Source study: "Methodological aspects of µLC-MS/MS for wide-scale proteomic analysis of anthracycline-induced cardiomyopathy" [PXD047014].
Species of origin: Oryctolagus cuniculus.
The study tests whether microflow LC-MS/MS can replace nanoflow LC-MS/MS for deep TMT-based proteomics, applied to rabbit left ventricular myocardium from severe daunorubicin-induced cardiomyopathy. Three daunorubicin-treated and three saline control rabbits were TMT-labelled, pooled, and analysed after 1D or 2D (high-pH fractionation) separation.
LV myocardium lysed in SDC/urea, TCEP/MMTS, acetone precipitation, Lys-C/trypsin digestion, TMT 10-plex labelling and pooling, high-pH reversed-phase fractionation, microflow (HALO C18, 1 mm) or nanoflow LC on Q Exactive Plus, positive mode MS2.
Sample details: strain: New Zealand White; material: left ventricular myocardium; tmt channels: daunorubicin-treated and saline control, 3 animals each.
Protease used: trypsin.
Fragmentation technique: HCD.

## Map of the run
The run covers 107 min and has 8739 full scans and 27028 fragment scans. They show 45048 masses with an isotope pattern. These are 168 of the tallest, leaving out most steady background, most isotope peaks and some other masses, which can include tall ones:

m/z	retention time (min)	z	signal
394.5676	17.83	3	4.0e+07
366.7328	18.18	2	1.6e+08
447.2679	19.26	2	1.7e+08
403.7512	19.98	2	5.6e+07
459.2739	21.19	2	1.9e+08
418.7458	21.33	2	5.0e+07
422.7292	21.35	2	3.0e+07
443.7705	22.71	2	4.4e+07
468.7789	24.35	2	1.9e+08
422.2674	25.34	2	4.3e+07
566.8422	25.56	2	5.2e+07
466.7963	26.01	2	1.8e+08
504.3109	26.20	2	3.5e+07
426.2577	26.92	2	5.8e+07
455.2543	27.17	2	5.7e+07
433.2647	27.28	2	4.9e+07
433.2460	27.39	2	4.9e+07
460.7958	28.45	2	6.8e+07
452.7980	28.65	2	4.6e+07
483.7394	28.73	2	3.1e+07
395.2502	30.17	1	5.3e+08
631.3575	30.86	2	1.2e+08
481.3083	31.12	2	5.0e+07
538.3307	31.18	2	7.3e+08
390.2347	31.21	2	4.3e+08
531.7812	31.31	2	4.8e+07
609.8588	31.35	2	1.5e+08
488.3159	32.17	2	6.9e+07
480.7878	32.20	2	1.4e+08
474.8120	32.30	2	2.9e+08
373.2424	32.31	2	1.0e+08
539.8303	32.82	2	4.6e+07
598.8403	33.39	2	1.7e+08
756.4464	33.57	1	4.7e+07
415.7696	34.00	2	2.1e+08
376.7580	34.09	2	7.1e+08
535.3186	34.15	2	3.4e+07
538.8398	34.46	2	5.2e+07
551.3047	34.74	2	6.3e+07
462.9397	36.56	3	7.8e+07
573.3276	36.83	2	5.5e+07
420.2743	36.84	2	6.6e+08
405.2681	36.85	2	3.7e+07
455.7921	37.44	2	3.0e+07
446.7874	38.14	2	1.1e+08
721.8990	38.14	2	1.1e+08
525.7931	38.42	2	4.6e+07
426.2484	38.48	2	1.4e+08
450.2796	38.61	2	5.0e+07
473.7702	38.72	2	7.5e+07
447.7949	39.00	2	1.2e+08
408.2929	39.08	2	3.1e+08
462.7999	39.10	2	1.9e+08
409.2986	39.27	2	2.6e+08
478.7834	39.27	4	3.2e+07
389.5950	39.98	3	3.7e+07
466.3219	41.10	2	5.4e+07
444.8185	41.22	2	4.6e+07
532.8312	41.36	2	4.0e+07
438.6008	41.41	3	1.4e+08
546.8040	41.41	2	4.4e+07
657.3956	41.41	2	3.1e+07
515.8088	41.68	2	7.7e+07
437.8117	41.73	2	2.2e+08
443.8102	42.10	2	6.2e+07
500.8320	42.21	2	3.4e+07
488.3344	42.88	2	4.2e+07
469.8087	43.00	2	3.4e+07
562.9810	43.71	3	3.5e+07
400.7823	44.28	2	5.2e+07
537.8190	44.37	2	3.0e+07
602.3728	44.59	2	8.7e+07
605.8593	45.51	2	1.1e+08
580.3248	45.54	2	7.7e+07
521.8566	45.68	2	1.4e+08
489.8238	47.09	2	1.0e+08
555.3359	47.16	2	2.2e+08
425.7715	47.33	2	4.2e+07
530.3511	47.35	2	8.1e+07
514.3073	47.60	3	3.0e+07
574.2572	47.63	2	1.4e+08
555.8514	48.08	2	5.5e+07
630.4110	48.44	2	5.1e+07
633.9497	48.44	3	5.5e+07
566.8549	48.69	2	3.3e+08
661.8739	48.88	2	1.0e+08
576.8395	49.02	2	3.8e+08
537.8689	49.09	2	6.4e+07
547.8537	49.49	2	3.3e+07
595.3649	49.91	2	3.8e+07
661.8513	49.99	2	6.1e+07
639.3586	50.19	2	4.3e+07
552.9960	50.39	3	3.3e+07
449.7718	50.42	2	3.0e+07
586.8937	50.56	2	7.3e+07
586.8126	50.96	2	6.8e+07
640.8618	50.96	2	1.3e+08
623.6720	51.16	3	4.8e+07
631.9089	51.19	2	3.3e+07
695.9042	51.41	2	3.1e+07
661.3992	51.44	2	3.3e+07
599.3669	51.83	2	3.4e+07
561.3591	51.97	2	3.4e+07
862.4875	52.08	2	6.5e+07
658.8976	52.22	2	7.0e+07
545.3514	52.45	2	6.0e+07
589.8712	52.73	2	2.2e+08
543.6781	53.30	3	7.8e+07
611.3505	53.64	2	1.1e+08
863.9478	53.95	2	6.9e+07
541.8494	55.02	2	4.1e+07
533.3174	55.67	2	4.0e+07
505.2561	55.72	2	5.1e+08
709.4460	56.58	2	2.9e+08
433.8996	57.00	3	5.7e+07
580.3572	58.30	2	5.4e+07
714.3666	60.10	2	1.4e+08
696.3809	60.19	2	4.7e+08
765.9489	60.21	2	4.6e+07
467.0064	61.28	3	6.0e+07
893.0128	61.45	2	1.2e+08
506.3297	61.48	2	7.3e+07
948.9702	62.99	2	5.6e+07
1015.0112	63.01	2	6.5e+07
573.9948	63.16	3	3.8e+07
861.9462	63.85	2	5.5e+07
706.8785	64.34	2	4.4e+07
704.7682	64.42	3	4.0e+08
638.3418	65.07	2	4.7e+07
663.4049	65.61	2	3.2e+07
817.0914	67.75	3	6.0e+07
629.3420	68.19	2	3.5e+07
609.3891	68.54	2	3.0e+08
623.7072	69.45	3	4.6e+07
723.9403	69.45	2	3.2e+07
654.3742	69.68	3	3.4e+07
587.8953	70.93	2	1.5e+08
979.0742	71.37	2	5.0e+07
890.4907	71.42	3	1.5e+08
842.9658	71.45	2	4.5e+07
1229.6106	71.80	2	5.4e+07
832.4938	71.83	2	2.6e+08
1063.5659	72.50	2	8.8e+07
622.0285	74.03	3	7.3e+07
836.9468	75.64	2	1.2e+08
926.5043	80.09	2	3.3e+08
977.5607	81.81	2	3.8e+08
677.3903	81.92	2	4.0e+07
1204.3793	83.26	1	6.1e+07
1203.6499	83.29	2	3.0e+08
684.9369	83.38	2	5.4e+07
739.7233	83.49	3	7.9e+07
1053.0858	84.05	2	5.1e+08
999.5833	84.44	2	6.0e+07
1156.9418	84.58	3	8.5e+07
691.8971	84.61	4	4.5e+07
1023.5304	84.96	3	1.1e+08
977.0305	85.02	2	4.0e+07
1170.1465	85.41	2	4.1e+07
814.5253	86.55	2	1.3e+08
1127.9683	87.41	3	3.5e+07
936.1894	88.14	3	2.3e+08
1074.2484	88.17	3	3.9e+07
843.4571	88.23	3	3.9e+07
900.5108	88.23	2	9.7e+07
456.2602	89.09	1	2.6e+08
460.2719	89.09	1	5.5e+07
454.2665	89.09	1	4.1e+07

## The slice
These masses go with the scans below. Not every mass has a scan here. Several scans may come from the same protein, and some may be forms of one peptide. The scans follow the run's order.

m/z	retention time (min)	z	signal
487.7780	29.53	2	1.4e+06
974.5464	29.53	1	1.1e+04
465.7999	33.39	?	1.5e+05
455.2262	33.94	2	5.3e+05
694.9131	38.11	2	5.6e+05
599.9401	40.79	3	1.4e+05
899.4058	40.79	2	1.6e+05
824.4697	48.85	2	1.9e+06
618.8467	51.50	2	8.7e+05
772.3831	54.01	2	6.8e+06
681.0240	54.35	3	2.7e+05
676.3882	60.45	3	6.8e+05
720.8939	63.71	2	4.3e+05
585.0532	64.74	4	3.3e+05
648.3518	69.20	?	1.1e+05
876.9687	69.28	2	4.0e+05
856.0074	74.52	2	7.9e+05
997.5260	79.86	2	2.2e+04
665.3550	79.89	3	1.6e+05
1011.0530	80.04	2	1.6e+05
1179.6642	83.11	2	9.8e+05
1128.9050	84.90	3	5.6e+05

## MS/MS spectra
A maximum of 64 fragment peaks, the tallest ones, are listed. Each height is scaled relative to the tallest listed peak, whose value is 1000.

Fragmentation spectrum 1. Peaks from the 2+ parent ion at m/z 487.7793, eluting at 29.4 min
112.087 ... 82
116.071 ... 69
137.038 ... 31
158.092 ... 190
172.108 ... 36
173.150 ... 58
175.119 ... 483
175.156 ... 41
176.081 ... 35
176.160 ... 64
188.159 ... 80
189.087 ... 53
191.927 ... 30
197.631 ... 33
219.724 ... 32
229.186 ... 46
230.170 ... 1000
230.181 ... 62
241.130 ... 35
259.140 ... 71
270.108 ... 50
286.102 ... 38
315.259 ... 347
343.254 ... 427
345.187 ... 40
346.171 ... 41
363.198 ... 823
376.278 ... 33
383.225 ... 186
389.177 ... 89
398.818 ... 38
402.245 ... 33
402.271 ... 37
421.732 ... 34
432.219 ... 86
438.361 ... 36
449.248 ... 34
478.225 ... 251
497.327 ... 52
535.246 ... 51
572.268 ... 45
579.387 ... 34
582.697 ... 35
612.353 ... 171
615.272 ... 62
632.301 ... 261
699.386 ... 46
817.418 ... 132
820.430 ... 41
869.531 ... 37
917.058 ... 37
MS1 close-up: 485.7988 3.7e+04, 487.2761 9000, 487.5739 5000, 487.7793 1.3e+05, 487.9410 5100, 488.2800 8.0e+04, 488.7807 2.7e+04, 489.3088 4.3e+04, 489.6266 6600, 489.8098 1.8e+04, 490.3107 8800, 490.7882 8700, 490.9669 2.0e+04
Fragment matches: 175.119 y1; 363.198 y3; 478.225 y4; 535.246 y5; 632.301 y6; 343.254 b1; 497.327 b3; 612.353 b4; 699.386 b5; 158.092 y1-NH3; 259.140 y2-NH3; 345.187 y3-H2O; 346.171 y3-NH3; 615.272 y6-NH3; 315.259 a1; 189.087 internal ST; 270.108 internal PGN[Deamidated]; 112.087 Imm-R-NH3; 230.170 intact tag
Best candidate: [TMT6plex]-LPGN[Deamidated]STR
Confidence: 99%
Other candidates: n/a
From: Short chain dehydrogenase/reductase family 39U member 1 (SDR39U1, G1U2N9)

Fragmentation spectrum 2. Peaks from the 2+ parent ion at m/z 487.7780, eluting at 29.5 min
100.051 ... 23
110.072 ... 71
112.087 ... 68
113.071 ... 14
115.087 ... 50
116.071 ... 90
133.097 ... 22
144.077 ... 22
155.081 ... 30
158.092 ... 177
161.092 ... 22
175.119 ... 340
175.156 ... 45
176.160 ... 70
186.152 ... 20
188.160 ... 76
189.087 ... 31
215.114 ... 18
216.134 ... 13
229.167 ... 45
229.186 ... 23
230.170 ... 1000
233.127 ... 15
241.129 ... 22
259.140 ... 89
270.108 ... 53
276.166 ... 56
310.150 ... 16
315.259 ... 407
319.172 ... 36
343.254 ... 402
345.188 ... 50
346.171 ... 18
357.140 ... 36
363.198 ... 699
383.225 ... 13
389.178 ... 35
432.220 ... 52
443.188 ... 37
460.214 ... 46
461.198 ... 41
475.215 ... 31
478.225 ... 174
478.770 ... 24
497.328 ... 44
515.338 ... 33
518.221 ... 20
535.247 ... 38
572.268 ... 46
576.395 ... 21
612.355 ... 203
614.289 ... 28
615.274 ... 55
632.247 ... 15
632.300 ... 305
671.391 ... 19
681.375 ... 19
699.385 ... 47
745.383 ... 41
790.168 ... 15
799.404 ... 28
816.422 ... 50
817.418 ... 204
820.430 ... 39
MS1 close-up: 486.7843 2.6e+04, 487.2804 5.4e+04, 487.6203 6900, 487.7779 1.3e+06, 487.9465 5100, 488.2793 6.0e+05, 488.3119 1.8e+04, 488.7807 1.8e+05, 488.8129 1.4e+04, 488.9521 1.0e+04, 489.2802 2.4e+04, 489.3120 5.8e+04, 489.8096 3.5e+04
The same precursor as scan 1 and at about the same time. The peaks in common include that scan's b3, b4, b5, y1, y3, y4, y5 and y6.
Fragment matches: 175.119 y1; 276.166 y2; 363.198 y3; 478.225 y4; 535.247 y5; 632.300 y6; 343.254 b1; 497.328 b3; 612.355 b4; 699.385 b5; 158.092 y1-NH3; 259.140 y2-NH3; 345.188 y3-H2O; 346.171 y3-NH3; 460.214 y4-H2O; 461.198 y4-NH3; 518.221 y5-NH3; 614.289 y6-H2O; 615.274 y6-NH3; 681.375 b5-H2O; 315.259 a1; 671.391 a5; 478.770 precursor-H2O 2+; 155.081 internal PG; 161.092 internal ST-CO; 189.087 internal ST; 270.108 internal PGN[Deamidated]; 357.140 internal PGN[Deamidated]S; 112.087 Imm-R-NH3; 230.170 intact tag
Best candidate: [TMT6plex]-LPGN[Deamidated]STR
Confidence: 99%
Other candidates: n/a
From: Short chain dehydrogenase/reductase family 39U member 1 (SDR39U1, G1U2N9)

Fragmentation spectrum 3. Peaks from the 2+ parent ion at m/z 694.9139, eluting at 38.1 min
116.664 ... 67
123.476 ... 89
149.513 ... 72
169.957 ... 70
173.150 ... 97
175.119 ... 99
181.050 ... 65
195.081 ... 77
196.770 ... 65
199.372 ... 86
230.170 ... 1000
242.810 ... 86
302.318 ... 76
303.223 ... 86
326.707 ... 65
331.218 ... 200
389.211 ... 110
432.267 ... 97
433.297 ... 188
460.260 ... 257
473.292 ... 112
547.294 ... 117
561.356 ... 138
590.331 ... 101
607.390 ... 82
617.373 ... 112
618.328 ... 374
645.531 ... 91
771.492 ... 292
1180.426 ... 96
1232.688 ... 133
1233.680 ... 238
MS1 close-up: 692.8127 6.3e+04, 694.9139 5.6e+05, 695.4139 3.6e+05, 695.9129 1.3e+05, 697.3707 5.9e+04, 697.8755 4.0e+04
Fragment matches: 433.297 y2; 561.356 y3; 771.492 y5; 331.218 b1; 460.260 b2; 547.294 b3; 618.328 b4; 303.223 a1; 432.267 a2; 590.331 a4; 230.170 intact tag
Best candidate: [TMT6plex]-TESAPIQGK[TMT6plex]
Confidence: 99%
Other candidates: n/a
From: Ribosome binding protein 1 (RRBP1, A0A5F9C7H8)

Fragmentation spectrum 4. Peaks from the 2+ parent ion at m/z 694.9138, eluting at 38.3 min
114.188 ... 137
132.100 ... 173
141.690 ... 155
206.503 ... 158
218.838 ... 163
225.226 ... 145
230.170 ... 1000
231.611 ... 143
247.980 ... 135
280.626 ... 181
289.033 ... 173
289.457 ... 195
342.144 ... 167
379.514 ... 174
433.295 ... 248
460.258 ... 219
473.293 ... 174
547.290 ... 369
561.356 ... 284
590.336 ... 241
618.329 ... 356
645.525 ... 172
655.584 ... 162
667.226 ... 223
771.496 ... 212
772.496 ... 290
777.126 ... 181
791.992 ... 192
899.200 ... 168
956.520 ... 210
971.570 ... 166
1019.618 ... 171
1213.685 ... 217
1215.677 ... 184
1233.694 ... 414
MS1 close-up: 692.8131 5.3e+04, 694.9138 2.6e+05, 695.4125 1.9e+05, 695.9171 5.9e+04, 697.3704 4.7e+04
The same precursor as scan 3 and at about the same time. The peaks in common include scan 3's b2, b3, b4, y2, y3 and y5.
Fragment matches: 433.295 y2; 561.356 y3; 771.496 y5; 460.258 b2; 547.290 b3; 618.329 b4; 956.520 b7; 590.336 a4; 230.170 intact tag
Best candidate: [TMT6plex]-TESAPIQGK[TMT6plex]
Confidence: 99%
Other candidates: n/a
From: Ribosome binding protein 1 (RRBP1, A0A5F9C7H8)

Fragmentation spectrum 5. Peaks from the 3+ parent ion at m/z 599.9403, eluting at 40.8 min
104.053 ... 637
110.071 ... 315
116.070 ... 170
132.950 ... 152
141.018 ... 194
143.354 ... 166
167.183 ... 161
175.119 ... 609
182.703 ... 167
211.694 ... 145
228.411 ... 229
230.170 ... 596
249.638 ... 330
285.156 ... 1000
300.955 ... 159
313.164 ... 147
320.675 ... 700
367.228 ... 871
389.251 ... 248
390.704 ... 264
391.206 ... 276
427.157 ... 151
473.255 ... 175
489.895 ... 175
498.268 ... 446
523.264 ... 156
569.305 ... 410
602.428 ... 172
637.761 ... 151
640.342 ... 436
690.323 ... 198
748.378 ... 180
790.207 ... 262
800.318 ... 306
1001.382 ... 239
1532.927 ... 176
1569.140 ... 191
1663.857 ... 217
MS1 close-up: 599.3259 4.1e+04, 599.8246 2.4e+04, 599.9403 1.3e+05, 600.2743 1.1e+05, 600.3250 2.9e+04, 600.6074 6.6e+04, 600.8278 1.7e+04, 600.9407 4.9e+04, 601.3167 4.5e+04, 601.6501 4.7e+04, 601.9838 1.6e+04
Fragment matches: 175.119 y1; 523.264 y4; 800.318 y6; 367.228 b1; 498.268 b2; 249.638 b2 2+; 569.305 b3; 285.156 b3 2+; 640.342 b4; 320.675 b4 2+; 391.206 y3-H2O; 390.704 b6-H2O 2+; 104.053 Imm-M; 110.071 Imm-H; 230.170 intact tag
Best candidate: [TMT6plex]-HMAAASAEC[Methylthio]QNYAR
Confidence: 99%
Other candidates: n/a
From: Ribosome binding protein 1 (RRBP1, A0A5F9C7H8)

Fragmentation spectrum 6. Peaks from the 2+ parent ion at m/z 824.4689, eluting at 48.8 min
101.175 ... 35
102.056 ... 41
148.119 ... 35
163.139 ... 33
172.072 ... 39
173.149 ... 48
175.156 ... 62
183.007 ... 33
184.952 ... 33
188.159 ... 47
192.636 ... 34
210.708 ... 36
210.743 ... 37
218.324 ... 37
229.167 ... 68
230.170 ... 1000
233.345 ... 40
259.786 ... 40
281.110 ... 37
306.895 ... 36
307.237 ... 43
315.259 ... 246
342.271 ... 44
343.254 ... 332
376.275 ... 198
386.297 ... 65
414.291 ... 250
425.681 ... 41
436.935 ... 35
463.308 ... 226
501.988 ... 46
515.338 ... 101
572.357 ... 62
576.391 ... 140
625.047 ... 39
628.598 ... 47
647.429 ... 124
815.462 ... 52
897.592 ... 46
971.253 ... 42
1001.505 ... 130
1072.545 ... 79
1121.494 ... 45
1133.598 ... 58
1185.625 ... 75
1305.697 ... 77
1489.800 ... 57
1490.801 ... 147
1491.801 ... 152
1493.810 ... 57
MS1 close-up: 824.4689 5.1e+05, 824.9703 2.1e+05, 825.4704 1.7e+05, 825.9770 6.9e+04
Fragment matches: 376.275 y1; 463.308 y2; 576.391 y3; 647.429 y4; 1133.598 y9; 343.254 b1; 414.291 b2; 515.338 b3; 572.357 b4; 1001.505 b8; 1072.545 b9; 1185.625 b10; 315.259 a1; 386.297 a2; 815.462 precursor-H2O 2+; 172.072 internal GN; 102.056 Imm-E; 230.170 intact tag
Best candidate: [TMT6plex]-LATGGNEEALSK[TMT6plex]
Confidence: 99%
Other candidates: n/a
From: Carnitine O-palmitoyltransferase 2, mitochondrial (CPT2, G1TC19)

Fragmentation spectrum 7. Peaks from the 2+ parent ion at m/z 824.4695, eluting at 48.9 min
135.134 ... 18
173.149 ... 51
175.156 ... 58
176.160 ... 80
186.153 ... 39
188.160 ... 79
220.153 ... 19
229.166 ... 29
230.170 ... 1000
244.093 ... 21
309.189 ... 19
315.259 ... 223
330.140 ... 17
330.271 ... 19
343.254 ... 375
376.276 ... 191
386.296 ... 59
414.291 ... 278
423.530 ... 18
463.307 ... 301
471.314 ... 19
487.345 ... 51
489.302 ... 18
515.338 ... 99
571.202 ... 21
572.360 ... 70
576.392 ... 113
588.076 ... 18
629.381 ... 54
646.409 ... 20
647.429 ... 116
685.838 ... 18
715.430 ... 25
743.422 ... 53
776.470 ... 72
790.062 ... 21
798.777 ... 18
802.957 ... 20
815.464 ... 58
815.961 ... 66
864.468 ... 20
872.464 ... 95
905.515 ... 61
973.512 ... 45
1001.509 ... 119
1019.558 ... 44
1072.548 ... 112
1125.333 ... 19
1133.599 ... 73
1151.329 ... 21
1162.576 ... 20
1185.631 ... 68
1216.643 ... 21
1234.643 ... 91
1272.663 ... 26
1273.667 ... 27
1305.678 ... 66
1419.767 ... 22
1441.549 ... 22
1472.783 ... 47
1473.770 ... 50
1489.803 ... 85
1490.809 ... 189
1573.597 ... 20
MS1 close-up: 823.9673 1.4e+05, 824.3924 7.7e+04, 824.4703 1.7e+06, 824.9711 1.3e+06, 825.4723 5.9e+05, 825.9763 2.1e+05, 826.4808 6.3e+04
Same precursor as scan 6 and at about the same time. The peaks in common include scan 6's b8, b9, b10, y1, y2, y3, y4 and y9.
Fragment matches: 376.276 y1; 463.307 y2; 576.392 y3; 647.429 y4; 776.470 y5; 905.515 y6; 1019.558 y7; 1133.599 y9; 1234.643 y10; 1305.678 y11; 343.254 b1; 414.291 b2; 515.338 b3; 572.360 b4; 629.381 b5; 743.422 b6; 872.464 b7; 1001.509 b8; 1072.548 b9; 1185.631 b10; 1272.663 b11; 1216.643 y10-H2O; 315.259 a1; 386.296 a2; 487.345 a3; 715.430 a6; 973.512 a8; 815.464 precursor-H2O 2+; 815.961 precursor-NH3 2+; 244.093 internal NE; 330.140 internal TGGN; 230.170 intact tag; 1273.667 b11 M+1
Best candidate: [TMT6plex]-LATGGNEEALSK[TMT6plex]
Confidence: 99%
Other candidates: n/a
From: Carnitine O-palmitoyltransferase 2, mitochondrial (CPT2, G1TC19)

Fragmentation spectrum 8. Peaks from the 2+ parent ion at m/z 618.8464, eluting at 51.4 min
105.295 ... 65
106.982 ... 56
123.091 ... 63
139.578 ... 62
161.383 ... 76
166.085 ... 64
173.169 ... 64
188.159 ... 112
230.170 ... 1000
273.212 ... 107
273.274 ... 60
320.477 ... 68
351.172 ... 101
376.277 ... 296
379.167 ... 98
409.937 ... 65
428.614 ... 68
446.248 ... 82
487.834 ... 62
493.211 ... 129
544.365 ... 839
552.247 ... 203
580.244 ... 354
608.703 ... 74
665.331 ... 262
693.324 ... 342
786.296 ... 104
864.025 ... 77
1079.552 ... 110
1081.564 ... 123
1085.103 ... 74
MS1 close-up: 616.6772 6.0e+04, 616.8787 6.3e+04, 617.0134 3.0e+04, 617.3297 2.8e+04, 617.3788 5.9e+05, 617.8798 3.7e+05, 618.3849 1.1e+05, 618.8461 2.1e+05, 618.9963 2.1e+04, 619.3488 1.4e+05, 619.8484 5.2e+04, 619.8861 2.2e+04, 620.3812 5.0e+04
Fragment matches: 376.277 y1; 544.365 y3; 379.167 b1; 493.211 b2; 580.244 b3; 693.324 b4; 351.172 a1; 552.247 a3; 665.331 a4; 230.170 intact tag
Best candidate: [TMT6plex]-C[Methylthio]NSLPAK[TMT6plex]
Confidence: 90%
Other candidates: n/a
From: Vacuolar protein sorting-associated protein 29 (VPS29, A0A5F9CHI4)

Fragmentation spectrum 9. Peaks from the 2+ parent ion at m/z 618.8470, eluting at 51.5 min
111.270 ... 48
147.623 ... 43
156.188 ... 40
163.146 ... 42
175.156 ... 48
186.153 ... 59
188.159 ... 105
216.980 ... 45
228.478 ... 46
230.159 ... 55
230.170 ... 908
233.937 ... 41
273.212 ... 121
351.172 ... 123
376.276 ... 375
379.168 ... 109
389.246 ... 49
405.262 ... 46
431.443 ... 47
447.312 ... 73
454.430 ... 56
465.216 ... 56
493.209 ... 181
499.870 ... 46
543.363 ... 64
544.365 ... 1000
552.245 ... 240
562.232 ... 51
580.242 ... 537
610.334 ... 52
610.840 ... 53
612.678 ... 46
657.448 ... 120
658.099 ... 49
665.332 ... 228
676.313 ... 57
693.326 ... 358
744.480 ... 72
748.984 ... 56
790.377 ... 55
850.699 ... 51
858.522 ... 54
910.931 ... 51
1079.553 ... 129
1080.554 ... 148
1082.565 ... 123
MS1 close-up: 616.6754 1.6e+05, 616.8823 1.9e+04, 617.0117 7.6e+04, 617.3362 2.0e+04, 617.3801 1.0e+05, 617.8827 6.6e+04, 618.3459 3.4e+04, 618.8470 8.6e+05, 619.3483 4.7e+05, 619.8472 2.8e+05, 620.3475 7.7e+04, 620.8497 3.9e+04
Same precursor as scan 8 and at about the same time. The peaks in common include scan 8's b1, b2, b3, b4, y1 and y3.
Fragment matches: 376.276 y1; 447.312 y2; 544.365 y3; 657.448 y4; 744.480 y5; 858.522 y6; 379.168 b1; 493.209 b2; 580.242 b3; 693.326 b4; 790.377 b5; 562.232 b3-H2O; 351.172 a1; 465.216 a2; 552.245 a3; 665.332 a4; 610.334 precursor-NH3 2+; 230.170 intact tag; 610.840 precursor-NH3 2+ M+1
Best candidate: [TMT6plex]-C[Methylthio]NSLPAK[TMT6plex]
Confidence: 99%
Other candidates: n/a
From: Vacuolar protein sorting-associated protein 29 (VPS29, A0A5F9CHI4)

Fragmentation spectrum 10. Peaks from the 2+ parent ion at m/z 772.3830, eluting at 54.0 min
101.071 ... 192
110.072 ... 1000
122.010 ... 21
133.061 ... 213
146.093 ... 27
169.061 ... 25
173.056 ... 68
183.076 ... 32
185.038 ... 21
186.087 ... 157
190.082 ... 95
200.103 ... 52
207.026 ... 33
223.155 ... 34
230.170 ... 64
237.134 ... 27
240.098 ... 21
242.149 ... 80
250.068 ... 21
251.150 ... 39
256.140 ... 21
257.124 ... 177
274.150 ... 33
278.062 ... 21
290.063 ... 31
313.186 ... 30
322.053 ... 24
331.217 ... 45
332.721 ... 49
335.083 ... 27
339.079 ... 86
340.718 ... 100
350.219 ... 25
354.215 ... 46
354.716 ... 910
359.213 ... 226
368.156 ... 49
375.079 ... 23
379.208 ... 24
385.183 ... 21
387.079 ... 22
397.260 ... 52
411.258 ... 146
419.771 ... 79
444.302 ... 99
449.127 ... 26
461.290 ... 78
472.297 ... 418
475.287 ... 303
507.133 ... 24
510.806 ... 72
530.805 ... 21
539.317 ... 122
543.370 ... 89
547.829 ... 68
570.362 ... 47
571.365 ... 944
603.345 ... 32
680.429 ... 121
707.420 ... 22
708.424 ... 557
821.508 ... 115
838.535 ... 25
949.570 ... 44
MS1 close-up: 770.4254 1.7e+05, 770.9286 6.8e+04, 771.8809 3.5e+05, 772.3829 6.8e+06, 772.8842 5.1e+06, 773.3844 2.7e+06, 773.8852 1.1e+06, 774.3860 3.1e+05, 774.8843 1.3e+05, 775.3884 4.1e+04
Fragment matches: 133.061 y1; 190.082 y2; 339.079 y3; 359.213 b1; 472.297 b2; 571.365 b3; 708.424 b4; 821.508 b5; 949.570 b6; 475.287 b6 2+; 510.806 b7 2+; 539.317 b8 2+; 603.345 b9 2+; 173.056 y2-NH3; 322.053 y3-NH3; 449.127 y4-H2O; 507.133 y5-NH3; 530.805 b8-NH3 2+; 331.217 a1; 444.302 a2; 543.370 a3; 680.429 a4; 186.087 internal GQ; 200.103 internal QA; 207.026 internal C[Methylthio]G; 223.155 internal HL-CO; 237.134 internal VH; 242.149 internal LQ; 250.068 internal QC[Methylthio]-CO; 251.150 internal HL; 257.124 internal QAG; 278.062 internal QC[Methylthio]; 313.186 internal LQA; 335.083 internal GQC[Methylthio]; 350.219 internal IVH; 379.208 internal HLQ; 385.183 internal QAGQ; 101.071 Imm-Q; 110.072 Imm-H; 230.170 intact tag
Best candidate: [TMT6plex]-EIVHLQAGQC[Methylthio]GN
Confidence: 50%
Other candidates: [TMT6plex]-EIVHIQAGQC[Methylthio]GN 50%
Mass alone cannot separate the I and L versions.
From: a variant or close relative of Tubulin beta chain (TUBB, G1SH05)

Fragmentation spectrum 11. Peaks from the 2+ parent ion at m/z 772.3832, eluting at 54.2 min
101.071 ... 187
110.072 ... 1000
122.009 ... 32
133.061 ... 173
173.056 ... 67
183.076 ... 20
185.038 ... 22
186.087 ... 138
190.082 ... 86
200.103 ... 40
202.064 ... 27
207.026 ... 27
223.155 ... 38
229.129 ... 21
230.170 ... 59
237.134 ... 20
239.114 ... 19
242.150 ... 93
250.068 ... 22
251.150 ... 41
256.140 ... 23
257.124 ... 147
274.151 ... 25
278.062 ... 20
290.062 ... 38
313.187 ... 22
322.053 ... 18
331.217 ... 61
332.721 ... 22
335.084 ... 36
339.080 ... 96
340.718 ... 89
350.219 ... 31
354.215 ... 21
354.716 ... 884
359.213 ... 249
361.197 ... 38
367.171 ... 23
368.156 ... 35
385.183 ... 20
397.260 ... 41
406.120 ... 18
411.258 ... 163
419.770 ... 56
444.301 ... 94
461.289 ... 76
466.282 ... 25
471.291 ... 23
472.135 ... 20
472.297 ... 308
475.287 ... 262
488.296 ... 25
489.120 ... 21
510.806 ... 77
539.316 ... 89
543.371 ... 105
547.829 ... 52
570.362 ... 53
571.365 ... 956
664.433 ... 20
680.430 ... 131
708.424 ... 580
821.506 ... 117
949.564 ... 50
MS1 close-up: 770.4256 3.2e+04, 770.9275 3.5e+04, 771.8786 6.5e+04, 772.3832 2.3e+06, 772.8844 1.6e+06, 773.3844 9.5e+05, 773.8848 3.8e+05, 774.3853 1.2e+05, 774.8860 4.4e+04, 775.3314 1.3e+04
Fragment matches: 133.061 y1; 190.082 y2; 339.080 y3; 359.213 b1; 472.297 b2; 571.365 b3; 708.424 b4; 821.506 b5; 949.564 b6; 475.287 b6 2+; 510.806 b7 2+; 539.316 b8 2+; 173.056 y2-NH3; 322.053 y3-NH3; 466.282 b6-H2O 2+; 331.217 a1; 444.301 a2; 543.371 a3; 680.430 a4; 186.087 internal GQ; 200.103 internal QA; 207.026 internal C[Methylthio]G; 223.155 internal HL-CO; 237.134 internal VH; 242.150 internal LQ; 250.068 internal QC[Methylthio]-CO; 251.150 internal HL; 257.124 internal QAG; 278.062 internal QC[Methylthio]; 313.187 internal LQA; 335.084 internal GQC[Methylthio]; 350.219 internal IVH; 385.183 internal QAGQ; 406.120 internal AGQC[Methylthio]; 101.071 Imm-Q; 110.072 Imm-H; 230.170 intact tag
Best candidate: [TMT6plex]-EIVHLQAGQC[Methylthio]GN
Confidence: 50%
Other candidates: [TMT6plex]-EIVHIQAGQC[Methylthio]GN 50%
Mass alone cannot separate the I and L versions.
From: a variant or close relative of Tubulin beta chain (TUBB, G1SH05)

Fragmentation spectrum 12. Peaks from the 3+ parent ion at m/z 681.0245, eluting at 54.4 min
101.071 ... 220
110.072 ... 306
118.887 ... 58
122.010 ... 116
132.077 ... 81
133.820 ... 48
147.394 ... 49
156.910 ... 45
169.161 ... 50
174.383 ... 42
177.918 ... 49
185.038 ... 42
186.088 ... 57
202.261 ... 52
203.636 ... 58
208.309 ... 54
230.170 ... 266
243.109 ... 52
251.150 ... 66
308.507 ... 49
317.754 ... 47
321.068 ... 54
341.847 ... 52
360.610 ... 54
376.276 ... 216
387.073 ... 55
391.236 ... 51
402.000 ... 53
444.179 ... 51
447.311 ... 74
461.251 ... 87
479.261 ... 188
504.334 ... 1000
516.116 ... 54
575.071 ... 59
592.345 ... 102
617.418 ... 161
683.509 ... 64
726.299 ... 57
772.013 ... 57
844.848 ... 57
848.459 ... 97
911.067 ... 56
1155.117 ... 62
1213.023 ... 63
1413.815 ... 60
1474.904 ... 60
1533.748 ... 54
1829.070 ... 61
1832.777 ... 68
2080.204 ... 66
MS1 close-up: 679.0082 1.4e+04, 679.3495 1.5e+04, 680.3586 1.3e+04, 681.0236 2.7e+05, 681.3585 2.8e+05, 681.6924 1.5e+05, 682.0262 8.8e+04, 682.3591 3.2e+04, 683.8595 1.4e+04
Fragment matches: 376.276 y1; 447.311 y2; 504.334 y3; 617.418 y4; 479.261 b4; 592.345 b5; 848.459 b8; 461.251 b4-H2O; 186.088 internal GQ; 243.109 internal NQ; 251.150 internal HL; 321.068 internal C[Methylthio]GN; 101.071 Imm-Q; 110.072 Imm-H; 230.170 intact tag
Best candidate: EIVHLQAGQC[Methylthio]GNQIGAK[TMT6plex]
Confidence: 45%
Other candidates: EIVHIQAGQC[Methylthio]GNQIGAK[TMT6plex] 45%
Mass alone cannot separate the I and L versions.
From: a variant or close relative of Tubulin beta chain (TUBB, G1SH05)

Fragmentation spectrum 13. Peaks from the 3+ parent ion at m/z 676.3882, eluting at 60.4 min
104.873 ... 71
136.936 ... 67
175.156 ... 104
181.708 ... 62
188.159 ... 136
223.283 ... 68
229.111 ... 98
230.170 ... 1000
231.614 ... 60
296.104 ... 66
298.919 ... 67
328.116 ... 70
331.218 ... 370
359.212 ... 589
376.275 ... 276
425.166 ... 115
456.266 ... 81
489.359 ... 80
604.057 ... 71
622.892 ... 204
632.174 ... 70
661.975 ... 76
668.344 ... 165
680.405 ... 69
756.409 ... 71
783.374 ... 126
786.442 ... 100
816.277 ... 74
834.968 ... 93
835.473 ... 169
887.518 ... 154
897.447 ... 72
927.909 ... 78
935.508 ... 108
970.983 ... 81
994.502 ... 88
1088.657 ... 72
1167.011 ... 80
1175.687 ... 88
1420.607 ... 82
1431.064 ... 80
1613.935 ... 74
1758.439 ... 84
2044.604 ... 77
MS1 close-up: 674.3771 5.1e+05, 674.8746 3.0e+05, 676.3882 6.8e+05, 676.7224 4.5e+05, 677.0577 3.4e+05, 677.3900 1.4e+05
Fragment matches: 376.275 y1; 489.359 y2; 887.518 y5; 622.892 y6 2+; 680.405 y7 2+; 786.442 y9 2+; 834.968 y10 2+; 359.212 b1; 456.266 b2; 668.344 b4; 783.374 b5; 331.218 a1; 328.116 internal PN[Deamidated]D; 425.166 internal PPN[Deamidated]D; 897.447 internal PN[Deamidated]DK[TMT6plex]PD; 230.170 intact tag; 835.473 y10 2+ M+1
Best candidate: [TMT6plex]-EPPN[Deamidated]DK[TMT6plex]PDWLK[TMT6plex]
Confidence: 98%
Other candidates: n/a
From: NADH dehydrogenase [ubiquinone] 1 subunit C1, mitochondrial (NDUFC1, G1SLR9)

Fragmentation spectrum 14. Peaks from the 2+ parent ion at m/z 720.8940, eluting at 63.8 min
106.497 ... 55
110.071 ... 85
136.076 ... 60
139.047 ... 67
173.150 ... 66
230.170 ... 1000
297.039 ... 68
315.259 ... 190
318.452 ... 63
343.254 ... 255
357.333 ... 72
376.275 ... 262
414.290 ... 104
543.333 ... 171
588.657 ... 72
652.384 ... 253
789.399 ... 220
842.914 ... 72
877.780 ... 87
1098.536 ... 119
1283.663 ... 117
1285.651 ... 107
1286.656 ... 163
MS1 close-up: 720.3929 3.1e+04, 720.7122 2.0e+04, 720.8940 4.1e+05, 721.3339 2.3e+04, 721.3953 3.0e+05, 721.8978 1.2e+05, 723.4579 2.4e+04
Fragment matches: 376.275 y1; 652.384 y3; 1098.536 y7; 343.254 b1; 414.290 b2; 543.333 b3; 789.399 b5; 315.259 a1; 230.170 intact tag
Best candidate: [TMT6plex]-IAEMDFEK[TMT6plex]
Confidence: 80%
Other candidates: n/a
From: DnaJ homolog subfamily C member 7 (DNAJC7, G1T520), if the peptide is right

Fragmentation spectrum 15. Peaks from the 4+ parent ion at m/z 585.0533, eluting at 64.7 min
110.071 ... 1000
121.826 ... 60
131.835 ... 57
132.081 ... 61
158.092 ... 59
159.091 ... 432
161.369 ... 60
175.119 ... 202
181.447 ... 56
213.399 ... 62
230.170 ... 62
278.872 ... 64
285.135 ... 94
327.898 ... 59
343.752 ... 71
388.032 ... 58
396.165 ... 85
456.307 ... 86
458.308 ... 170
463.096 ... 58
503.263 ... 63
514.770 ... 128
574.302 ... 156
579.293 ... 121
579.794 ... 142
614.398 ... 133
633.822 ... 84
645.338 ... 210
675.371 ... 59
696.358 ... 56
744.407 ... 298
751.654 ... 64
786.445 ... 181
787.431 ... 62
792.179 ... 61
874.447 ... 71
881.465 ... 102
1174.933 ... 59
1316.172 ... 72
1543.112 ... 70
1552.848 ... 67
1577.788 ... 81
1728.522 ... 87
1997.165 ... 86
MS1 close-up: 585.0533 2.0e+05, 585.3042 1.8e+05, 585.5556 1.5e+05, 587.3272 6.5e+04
Fragment matches: 175.119 y1; 458.308 y4; 614.398 y6; 786.445 y8; 503.263 b3; 574.302 b4; 645.338 b5; 744.407 b6; 881.465 b7; 514.770 b8 2+; 579.293 b9 2+; 158.092 y1-NH3; 285.135 internal HF; 110.071 Imm-H; 159.091 Imm-W; 230.170 intact tag; 579.794 b9 2+ M+1
Best candidate: [TMT6plex]-DGTAAVHFEHAWGDGVAVLR
Confidence: 99%
Other candidates: n/a
From: Carnitine O-palmitoyltransferase 2, mitochondrial (CPT2, G1TC19)

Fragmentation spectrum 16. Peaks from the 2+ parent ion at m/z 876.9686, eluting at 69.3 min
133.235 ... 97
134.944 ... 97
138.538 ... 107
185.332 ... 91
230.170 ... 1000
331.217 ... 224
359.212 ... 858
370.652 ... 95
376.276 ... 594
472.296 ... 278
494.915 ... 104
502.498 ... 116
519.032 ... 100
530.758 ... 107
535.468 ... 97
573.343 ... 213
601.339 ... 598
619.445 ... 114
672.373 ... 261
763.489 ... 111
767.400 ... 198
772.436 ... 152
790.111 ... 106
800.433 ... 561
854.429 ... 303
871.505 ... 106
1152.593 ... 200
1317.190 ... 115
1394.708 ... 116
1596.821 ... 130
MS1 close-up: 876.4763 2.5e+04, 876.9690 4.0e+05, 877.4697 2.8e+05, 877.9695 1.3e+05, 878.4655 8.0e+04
Fragment matches: 376.276 y1; 767.400 y4; 854.429 y5; 1152.593 y8; 1394.708 y10; 359.212 b1; 472.296 b2; 601.339 b3; 672.373 b4; 800.433 b5; 331.217 a1; 573.343 a3; 772.436 a5; 230.170 intact tag
Best candidate: [TMT6plex]-ELEAQVSC[Methylthio]LEK[TMT6plex]
Confidence: 99%
Other candidates: n/a
From: Ribosome binding protein 1 (RRBP1, A0A5F9C7H8)

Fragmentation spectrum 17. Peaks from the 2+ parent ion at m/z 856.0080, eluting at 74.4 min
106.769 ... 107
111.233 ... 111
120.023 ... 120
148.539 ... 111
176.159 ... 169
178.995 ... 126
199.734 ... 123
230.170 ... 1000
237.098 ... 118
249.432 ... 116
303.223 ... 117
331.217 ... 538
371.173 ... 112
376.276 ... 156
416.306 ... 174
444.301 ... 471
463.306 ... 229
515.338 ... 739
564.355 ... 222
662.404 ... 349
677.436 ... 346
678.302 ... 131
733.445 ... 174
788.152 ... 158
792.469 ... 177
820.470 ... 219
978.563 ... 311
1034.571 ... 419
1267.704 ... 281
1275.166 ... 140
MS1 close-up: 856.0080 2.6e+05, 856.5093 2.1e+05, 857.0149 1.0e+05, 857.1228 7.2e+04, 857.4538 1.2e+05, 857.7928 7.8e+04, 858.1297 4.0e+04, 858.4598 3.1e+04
Fragment matches: 376.276 y1; 463.306 y2; 564.355 y3; 677.436 y4; 792.469 y5; 978.563 y7; 1267.704 y10; 331.217 b1; 444.301 b2; 515.338 b3; 662.404 b4; 733.445 b5; 820.470 b6; 1034.571 b8; 303.223 a1; 416.306 a2; 230.170 intact tag
Best candidate: [TMT6plex]-TLAFASVDLTSK[TMT6plex]
Confidence: 99%
Other candidates: n/a
From: Acyl-coenzyme A thioesterase 13 (G1T641)

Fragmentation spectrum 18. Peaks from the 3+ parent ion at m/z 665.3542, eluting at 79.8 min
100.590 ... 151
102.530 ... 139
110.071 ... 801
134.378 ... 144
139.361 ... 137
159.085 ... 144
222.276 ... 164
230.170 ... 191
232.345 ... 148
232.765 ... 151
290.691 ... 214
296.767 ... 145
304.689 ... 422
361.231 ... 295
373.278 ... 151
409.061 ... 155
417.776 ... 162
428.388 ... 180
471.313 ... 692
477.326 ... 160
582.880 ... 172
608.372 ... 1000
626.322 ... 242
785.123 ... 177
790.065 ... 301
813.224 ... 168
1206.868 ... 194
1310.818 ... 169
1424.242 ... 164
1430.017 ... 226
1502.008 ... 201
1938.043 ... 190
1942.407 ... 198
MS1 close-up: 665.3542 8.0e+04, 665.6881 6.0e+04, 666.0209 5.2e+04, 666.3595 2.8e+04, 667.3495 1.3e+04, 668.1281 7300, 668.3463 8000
Fragment matches: 477.326 y2; 626.322 y3; 471.313 b2; 608.372 b3; 304.689 b3 2+; 361.231 b4 2+; 417.776 b5 2+; 110.071 Imm-H; 230.170 intact tag
Best candidate: [TMT6plex]-IQHILC[Methylthio]TGNLC[Methylthio]TK[TMT6plex]
Confidence: 99%
Other candidates: n/a
From: Vacuolar protein sorting-associated protein 29 (VPS29, A0A5F9CHI4)

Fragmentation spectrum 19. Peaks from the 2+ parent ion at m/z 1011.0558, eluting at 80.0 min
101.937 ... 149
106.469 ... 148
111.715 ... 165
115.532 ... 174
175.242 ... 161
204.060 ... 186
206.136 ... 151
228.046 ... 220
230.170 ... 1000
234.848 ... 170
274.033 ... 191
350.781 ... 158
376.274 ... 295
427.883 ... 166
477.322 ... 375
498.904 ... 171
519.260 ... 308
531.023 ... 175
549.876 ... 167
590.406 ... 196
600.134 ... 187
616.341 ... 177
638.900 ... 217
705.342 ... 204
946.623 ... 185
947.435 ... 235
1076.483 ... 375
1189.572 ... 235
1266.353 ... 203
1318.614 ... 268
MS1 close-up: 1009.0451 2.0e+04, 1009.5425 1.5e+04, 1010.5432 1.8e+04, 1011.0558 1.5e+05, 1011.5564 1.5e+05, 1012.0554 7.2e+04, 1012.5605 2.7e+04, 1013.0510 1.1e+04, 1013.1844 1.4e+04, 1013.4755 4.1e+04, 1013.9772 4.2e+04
Fragment matches: 376.274 y1; 477.322 y2; 590.406 y3; 519.260 b3; 705.342 b4; 947.435 b6; 1076.483 b7; 1189.572 b8; 1318.614 b9; 230.170 intact tag
Best candidate: [TMT6plex]-DSSWQNEIEILTK[TMT6plex]
Confidence: 99%
Other candidates: n/a
From: A-kinase anchoring protein 9 (AKAP9, G1SM01)

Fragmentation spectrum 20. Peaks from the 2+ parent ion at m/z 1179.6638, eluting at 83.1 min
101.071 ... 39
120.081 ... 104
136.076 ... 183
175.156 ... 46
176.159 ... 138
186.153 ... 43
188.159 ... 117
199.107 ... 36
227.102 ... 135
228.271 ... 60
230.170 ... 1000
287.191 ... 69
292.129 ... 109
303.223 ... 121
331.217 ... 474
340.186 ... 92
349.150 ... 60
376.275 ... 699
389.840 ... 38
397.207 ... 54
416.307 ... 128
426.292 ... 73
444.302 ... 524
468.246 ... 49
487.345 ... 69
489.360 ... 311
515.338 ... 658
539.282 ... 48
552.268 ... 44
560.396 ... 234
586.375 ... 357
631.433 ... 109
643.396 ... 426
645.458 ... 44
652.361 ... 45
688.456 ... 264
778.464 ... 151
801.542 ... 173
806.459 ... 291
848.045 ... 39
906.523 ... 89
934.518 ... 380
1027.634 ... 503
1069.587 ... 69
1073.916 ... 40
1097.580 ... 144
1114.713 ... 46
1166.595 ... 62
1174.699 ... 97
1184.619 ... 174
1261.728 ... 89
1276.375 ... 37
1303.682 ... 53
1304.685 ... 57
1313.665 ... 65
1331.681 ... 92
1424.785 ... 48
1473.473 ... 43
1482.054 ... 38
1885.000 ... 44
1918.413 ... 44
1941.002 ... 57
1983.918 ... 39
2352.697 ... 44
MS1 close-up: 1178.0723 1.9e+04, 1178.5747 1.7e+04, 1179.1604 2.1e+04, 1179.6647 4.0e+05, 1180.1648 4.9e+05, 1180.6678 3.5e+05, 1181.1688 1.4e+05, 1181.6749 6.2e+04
Fragment matches: 376.275 y1; 489.360 y2; 560.396 y3; 631.433 y4; 688.456 y5; 801.542 y6; 1027.634 y8; 1174.699 y9; 1261.728 y10; 1424.785 y11; 331.217 b1; 444.302 b2; 515.338 b3; 586.375 b4; 643.396 b5; 806.459 b6; 934.518 b7; 1097.580 b8; 1184.619 b9; 1331.681 b10; 426.292 b2-H2O; 1166.595 b9-H2O; 1313.665 b10-H2O; 303.223 a1; 416.307 a2; 487.345 a3; 778.464 a6; 906.523 a7; 1069.587 a8; 1303.682 a10; 199.107 internal PE-CO; 227.102 internal PE; 292.129 internal YQ; 340.186 internal PEL; 349.150 internal GYQ; 397.207 internal PELG; 468.246 internal PELGA; 539.282 internal PELGAA; 101.071 Imm-Q; 120.081 Imm-F; 136.076 Imm-Y; 230.170 intact tag; 1304.685 a10 M+1
Best candidate: [TMT6plex]-TLAAGYQYSFPELGAALK[TMT6plex]
Confidence: 99%
Other candidates: n/a
From: Short chain dehydrogenase/reductase family 39U member 1 (SDR39U1, G1U2N9)

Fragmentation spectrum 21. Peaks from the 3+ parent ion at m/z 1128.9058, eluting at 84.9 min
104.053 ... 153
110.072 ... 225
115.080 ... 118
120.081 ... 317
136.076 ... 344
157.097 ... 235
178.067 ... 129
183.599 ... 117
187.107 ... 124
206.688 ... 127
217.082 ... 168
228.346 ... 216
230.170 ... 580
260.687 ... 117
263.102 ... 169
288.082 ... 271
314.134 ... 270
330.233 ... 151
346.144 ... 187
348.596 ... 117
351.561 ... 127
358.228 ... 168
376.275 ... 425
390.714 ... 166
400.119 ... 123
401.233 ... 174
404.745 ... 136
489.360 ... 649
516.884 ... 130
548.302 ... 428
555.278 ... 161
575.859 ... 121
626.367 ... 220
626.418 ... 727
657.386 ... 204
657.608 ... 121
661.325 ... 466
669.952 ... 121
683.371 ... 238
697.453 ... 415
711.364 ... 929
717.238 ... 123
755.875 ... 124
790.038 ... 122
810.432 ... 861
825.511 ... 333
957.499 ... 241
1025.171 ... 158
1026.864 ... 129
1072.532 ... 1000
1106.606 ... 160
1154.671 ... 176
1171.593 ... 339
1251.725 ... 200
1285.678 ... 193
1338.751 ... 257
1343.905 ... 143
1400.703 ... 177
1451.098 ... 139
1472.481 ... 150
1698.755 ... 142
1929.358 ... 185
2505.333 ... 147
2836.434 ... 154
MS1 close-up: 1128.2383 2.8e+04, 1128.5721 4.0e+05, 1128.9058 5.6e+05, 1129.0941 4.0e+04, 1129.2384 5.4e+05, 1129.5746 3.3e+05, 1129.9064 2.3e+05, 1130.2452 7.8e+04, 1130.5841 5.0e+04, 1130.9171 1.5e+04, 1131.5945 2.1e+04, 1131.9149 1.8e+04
Fragment matches: 376.275 y1; 489.360 y2; 626.418 y3; 697.453 y4; 825.511 y5; 1154.671 y8; 1251.725 y9; 626.367 y9 2+; 1338.751 y10; 401.233 b2; 548.302 b3; 711.364 b4; 810.432 b5; 957.499 b6; 1072.532 b7; 1171.593 b8; 404.745 y5-NH3 2+; 683.371 a4; 187.107 internal VS; 217.082 internal SE; 263.102 internal FD; 288.082 internal N[Deamidated]GD; 314.134 internal PSE; 346.144 internal DMV; 555.278 internal PSEIQ; 104.053 Imm-M; 110.072 Imm-H; 120.081 Imm-F; 136.076 Imm-Y; 230.170 intact tag
Best candidate: [TMT6plex]-GNFYVFDVLDEN[Deamidated]GDMVSPSEIQAHLK[TMT6plex] via the M+1 peak
Confidence: 80%
Other candidates: [TMT6plex]-GNFYVFDVLDENGDMVSPSEIQAHLK[TMT6plex] via the M+2 peak 10%
Either deamidation, or the instrument picked a heavier isotope.
From: Carnitine O-palmitoyltransferase 2, mitochondrial (CPT2, G1TC19)

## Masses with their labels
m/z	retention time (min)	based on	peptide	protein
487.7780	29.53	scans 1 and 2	[TMT6plex]-LPGN[Deamidated]STR	SDR39U1
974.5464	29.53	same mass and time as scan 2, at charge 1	[TMT6plex]-LPGN[Deamidated]STR	SDR39U1
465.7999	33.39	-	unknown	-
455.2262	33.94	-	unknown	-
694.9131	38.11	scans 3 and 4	[TMT6plex]-TESAPIQGK[TMT6plex]	RRBP1
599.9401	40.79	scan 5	[TMT6plex]-HMAAASAEC[Methylthio]QNYAR	RRBP1
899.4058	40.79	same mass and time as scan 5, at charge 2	[TMT6plex]-HMAAASAEC[Methylthio]QNYAR	RRBP1
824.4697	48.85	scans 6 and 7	[TMT6plex]-LATGGNEEALSK[TMT6plex]	CPT2
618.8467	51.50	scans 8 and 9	[TMT6plex]-C[Methylthio]NSLPAK[TMT6plex]	VPS29
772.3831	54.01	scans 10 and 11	[TMT6plex]-EIVHLQAGQC[Methylthio]GN (I or L uncertain)	a variant or close relative of TUBB
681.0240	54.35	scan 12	EIVHLQAGQC[Methylthio]GNQIGAK[TMT6plex] (I or L uncertain)	a variant or close relative of TUBB
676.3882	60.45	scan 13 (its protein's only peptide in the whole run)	[TMT6plex]-EPPN[Deamidated]DK[TMT6plex]PDWLK[TMT6plex]	NDUFC1 (rests on one peptide)
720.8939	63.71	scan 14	[TMT6plex]-IAEMDFEK[TMT6plex] (uncertain)	DNAJC7, if the peptide is right
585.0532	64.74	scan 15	[TMT6plex]-DGTAAVHFEHAWGDGVAVLR	CPT2
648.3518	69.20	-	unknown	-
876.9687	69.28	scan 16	[TMT6plex]-ELEAQVSC[Methylthio]LEK[TMT6plex]	RRBP1
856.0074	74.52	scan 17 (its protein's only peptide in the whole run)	[TMT6plex]-TLAFASVDLTSK[TMT6plex]	Acyl-coenzyme A thioesterase 13 (G1T641) (rests on one peptide)
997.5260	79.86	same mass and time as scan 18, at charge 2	[TMT6plex]-IQHILC[Methylthio]TGNLC[Methylthio]TK[TMT6plex]	VPS29
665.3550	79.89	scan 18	[TMT6plex]-IQHILC[Methylthio]TGNLC[Methylthio]TK[TMT6plex]	VPS29
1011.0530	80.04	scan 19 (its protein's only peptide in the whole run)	[TMT6plex]-DSSWQNEIEILTK[TMT6plex]	AKAP9 (rests on one peptide)
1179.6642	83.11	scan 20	[TMT6plex]-TLAAGYQYSFPELGAALK[TMT6plex]	SDR39U1
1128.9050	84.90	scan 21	[TMT6plex]-GNFYVFDVLDEN[Deamidated]GDMVSPSEIQAHLK[TMT6plex] via the M+1 peak (uncertain)	CPT2

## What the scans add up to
- Scans 1, 2 and 20: 2 peptides of Short chain dehydrogenase/reductase family 39U member 1 (SDR39U1, G1U2N9). These scans cover residues 145-151 and 273-290 of its 294 residues.
- Scans 3, 4, 5 and 16: 3 peptides of Ribosome binding protein 1 (RRBP1, A0A5F9C7H8). These scans cover residues 530-538, 918-928 and 1104-1117 of its 1378 residues.
- Scans 6, 7, 15 and 21: 3 peptides of Carnitine O-palmitoyltransferase 2, mitochondrial (CPT2, G1TC19). These scans cover residues 200-225, 257-268 and 314-333 of its 609 residues.
- Scans 8, 9 and 18: 2 peptides of Vacuolar protein sorting-associated protein 29 (VPS29, A0A5F9CHI4). These scans cover residues 32-38 and 48-60 of its 199 residues.
- Scans 10, 11 and 12: 2 peptides of Tubulin beta chain (TUBB, G1SH05) or of its close relatives.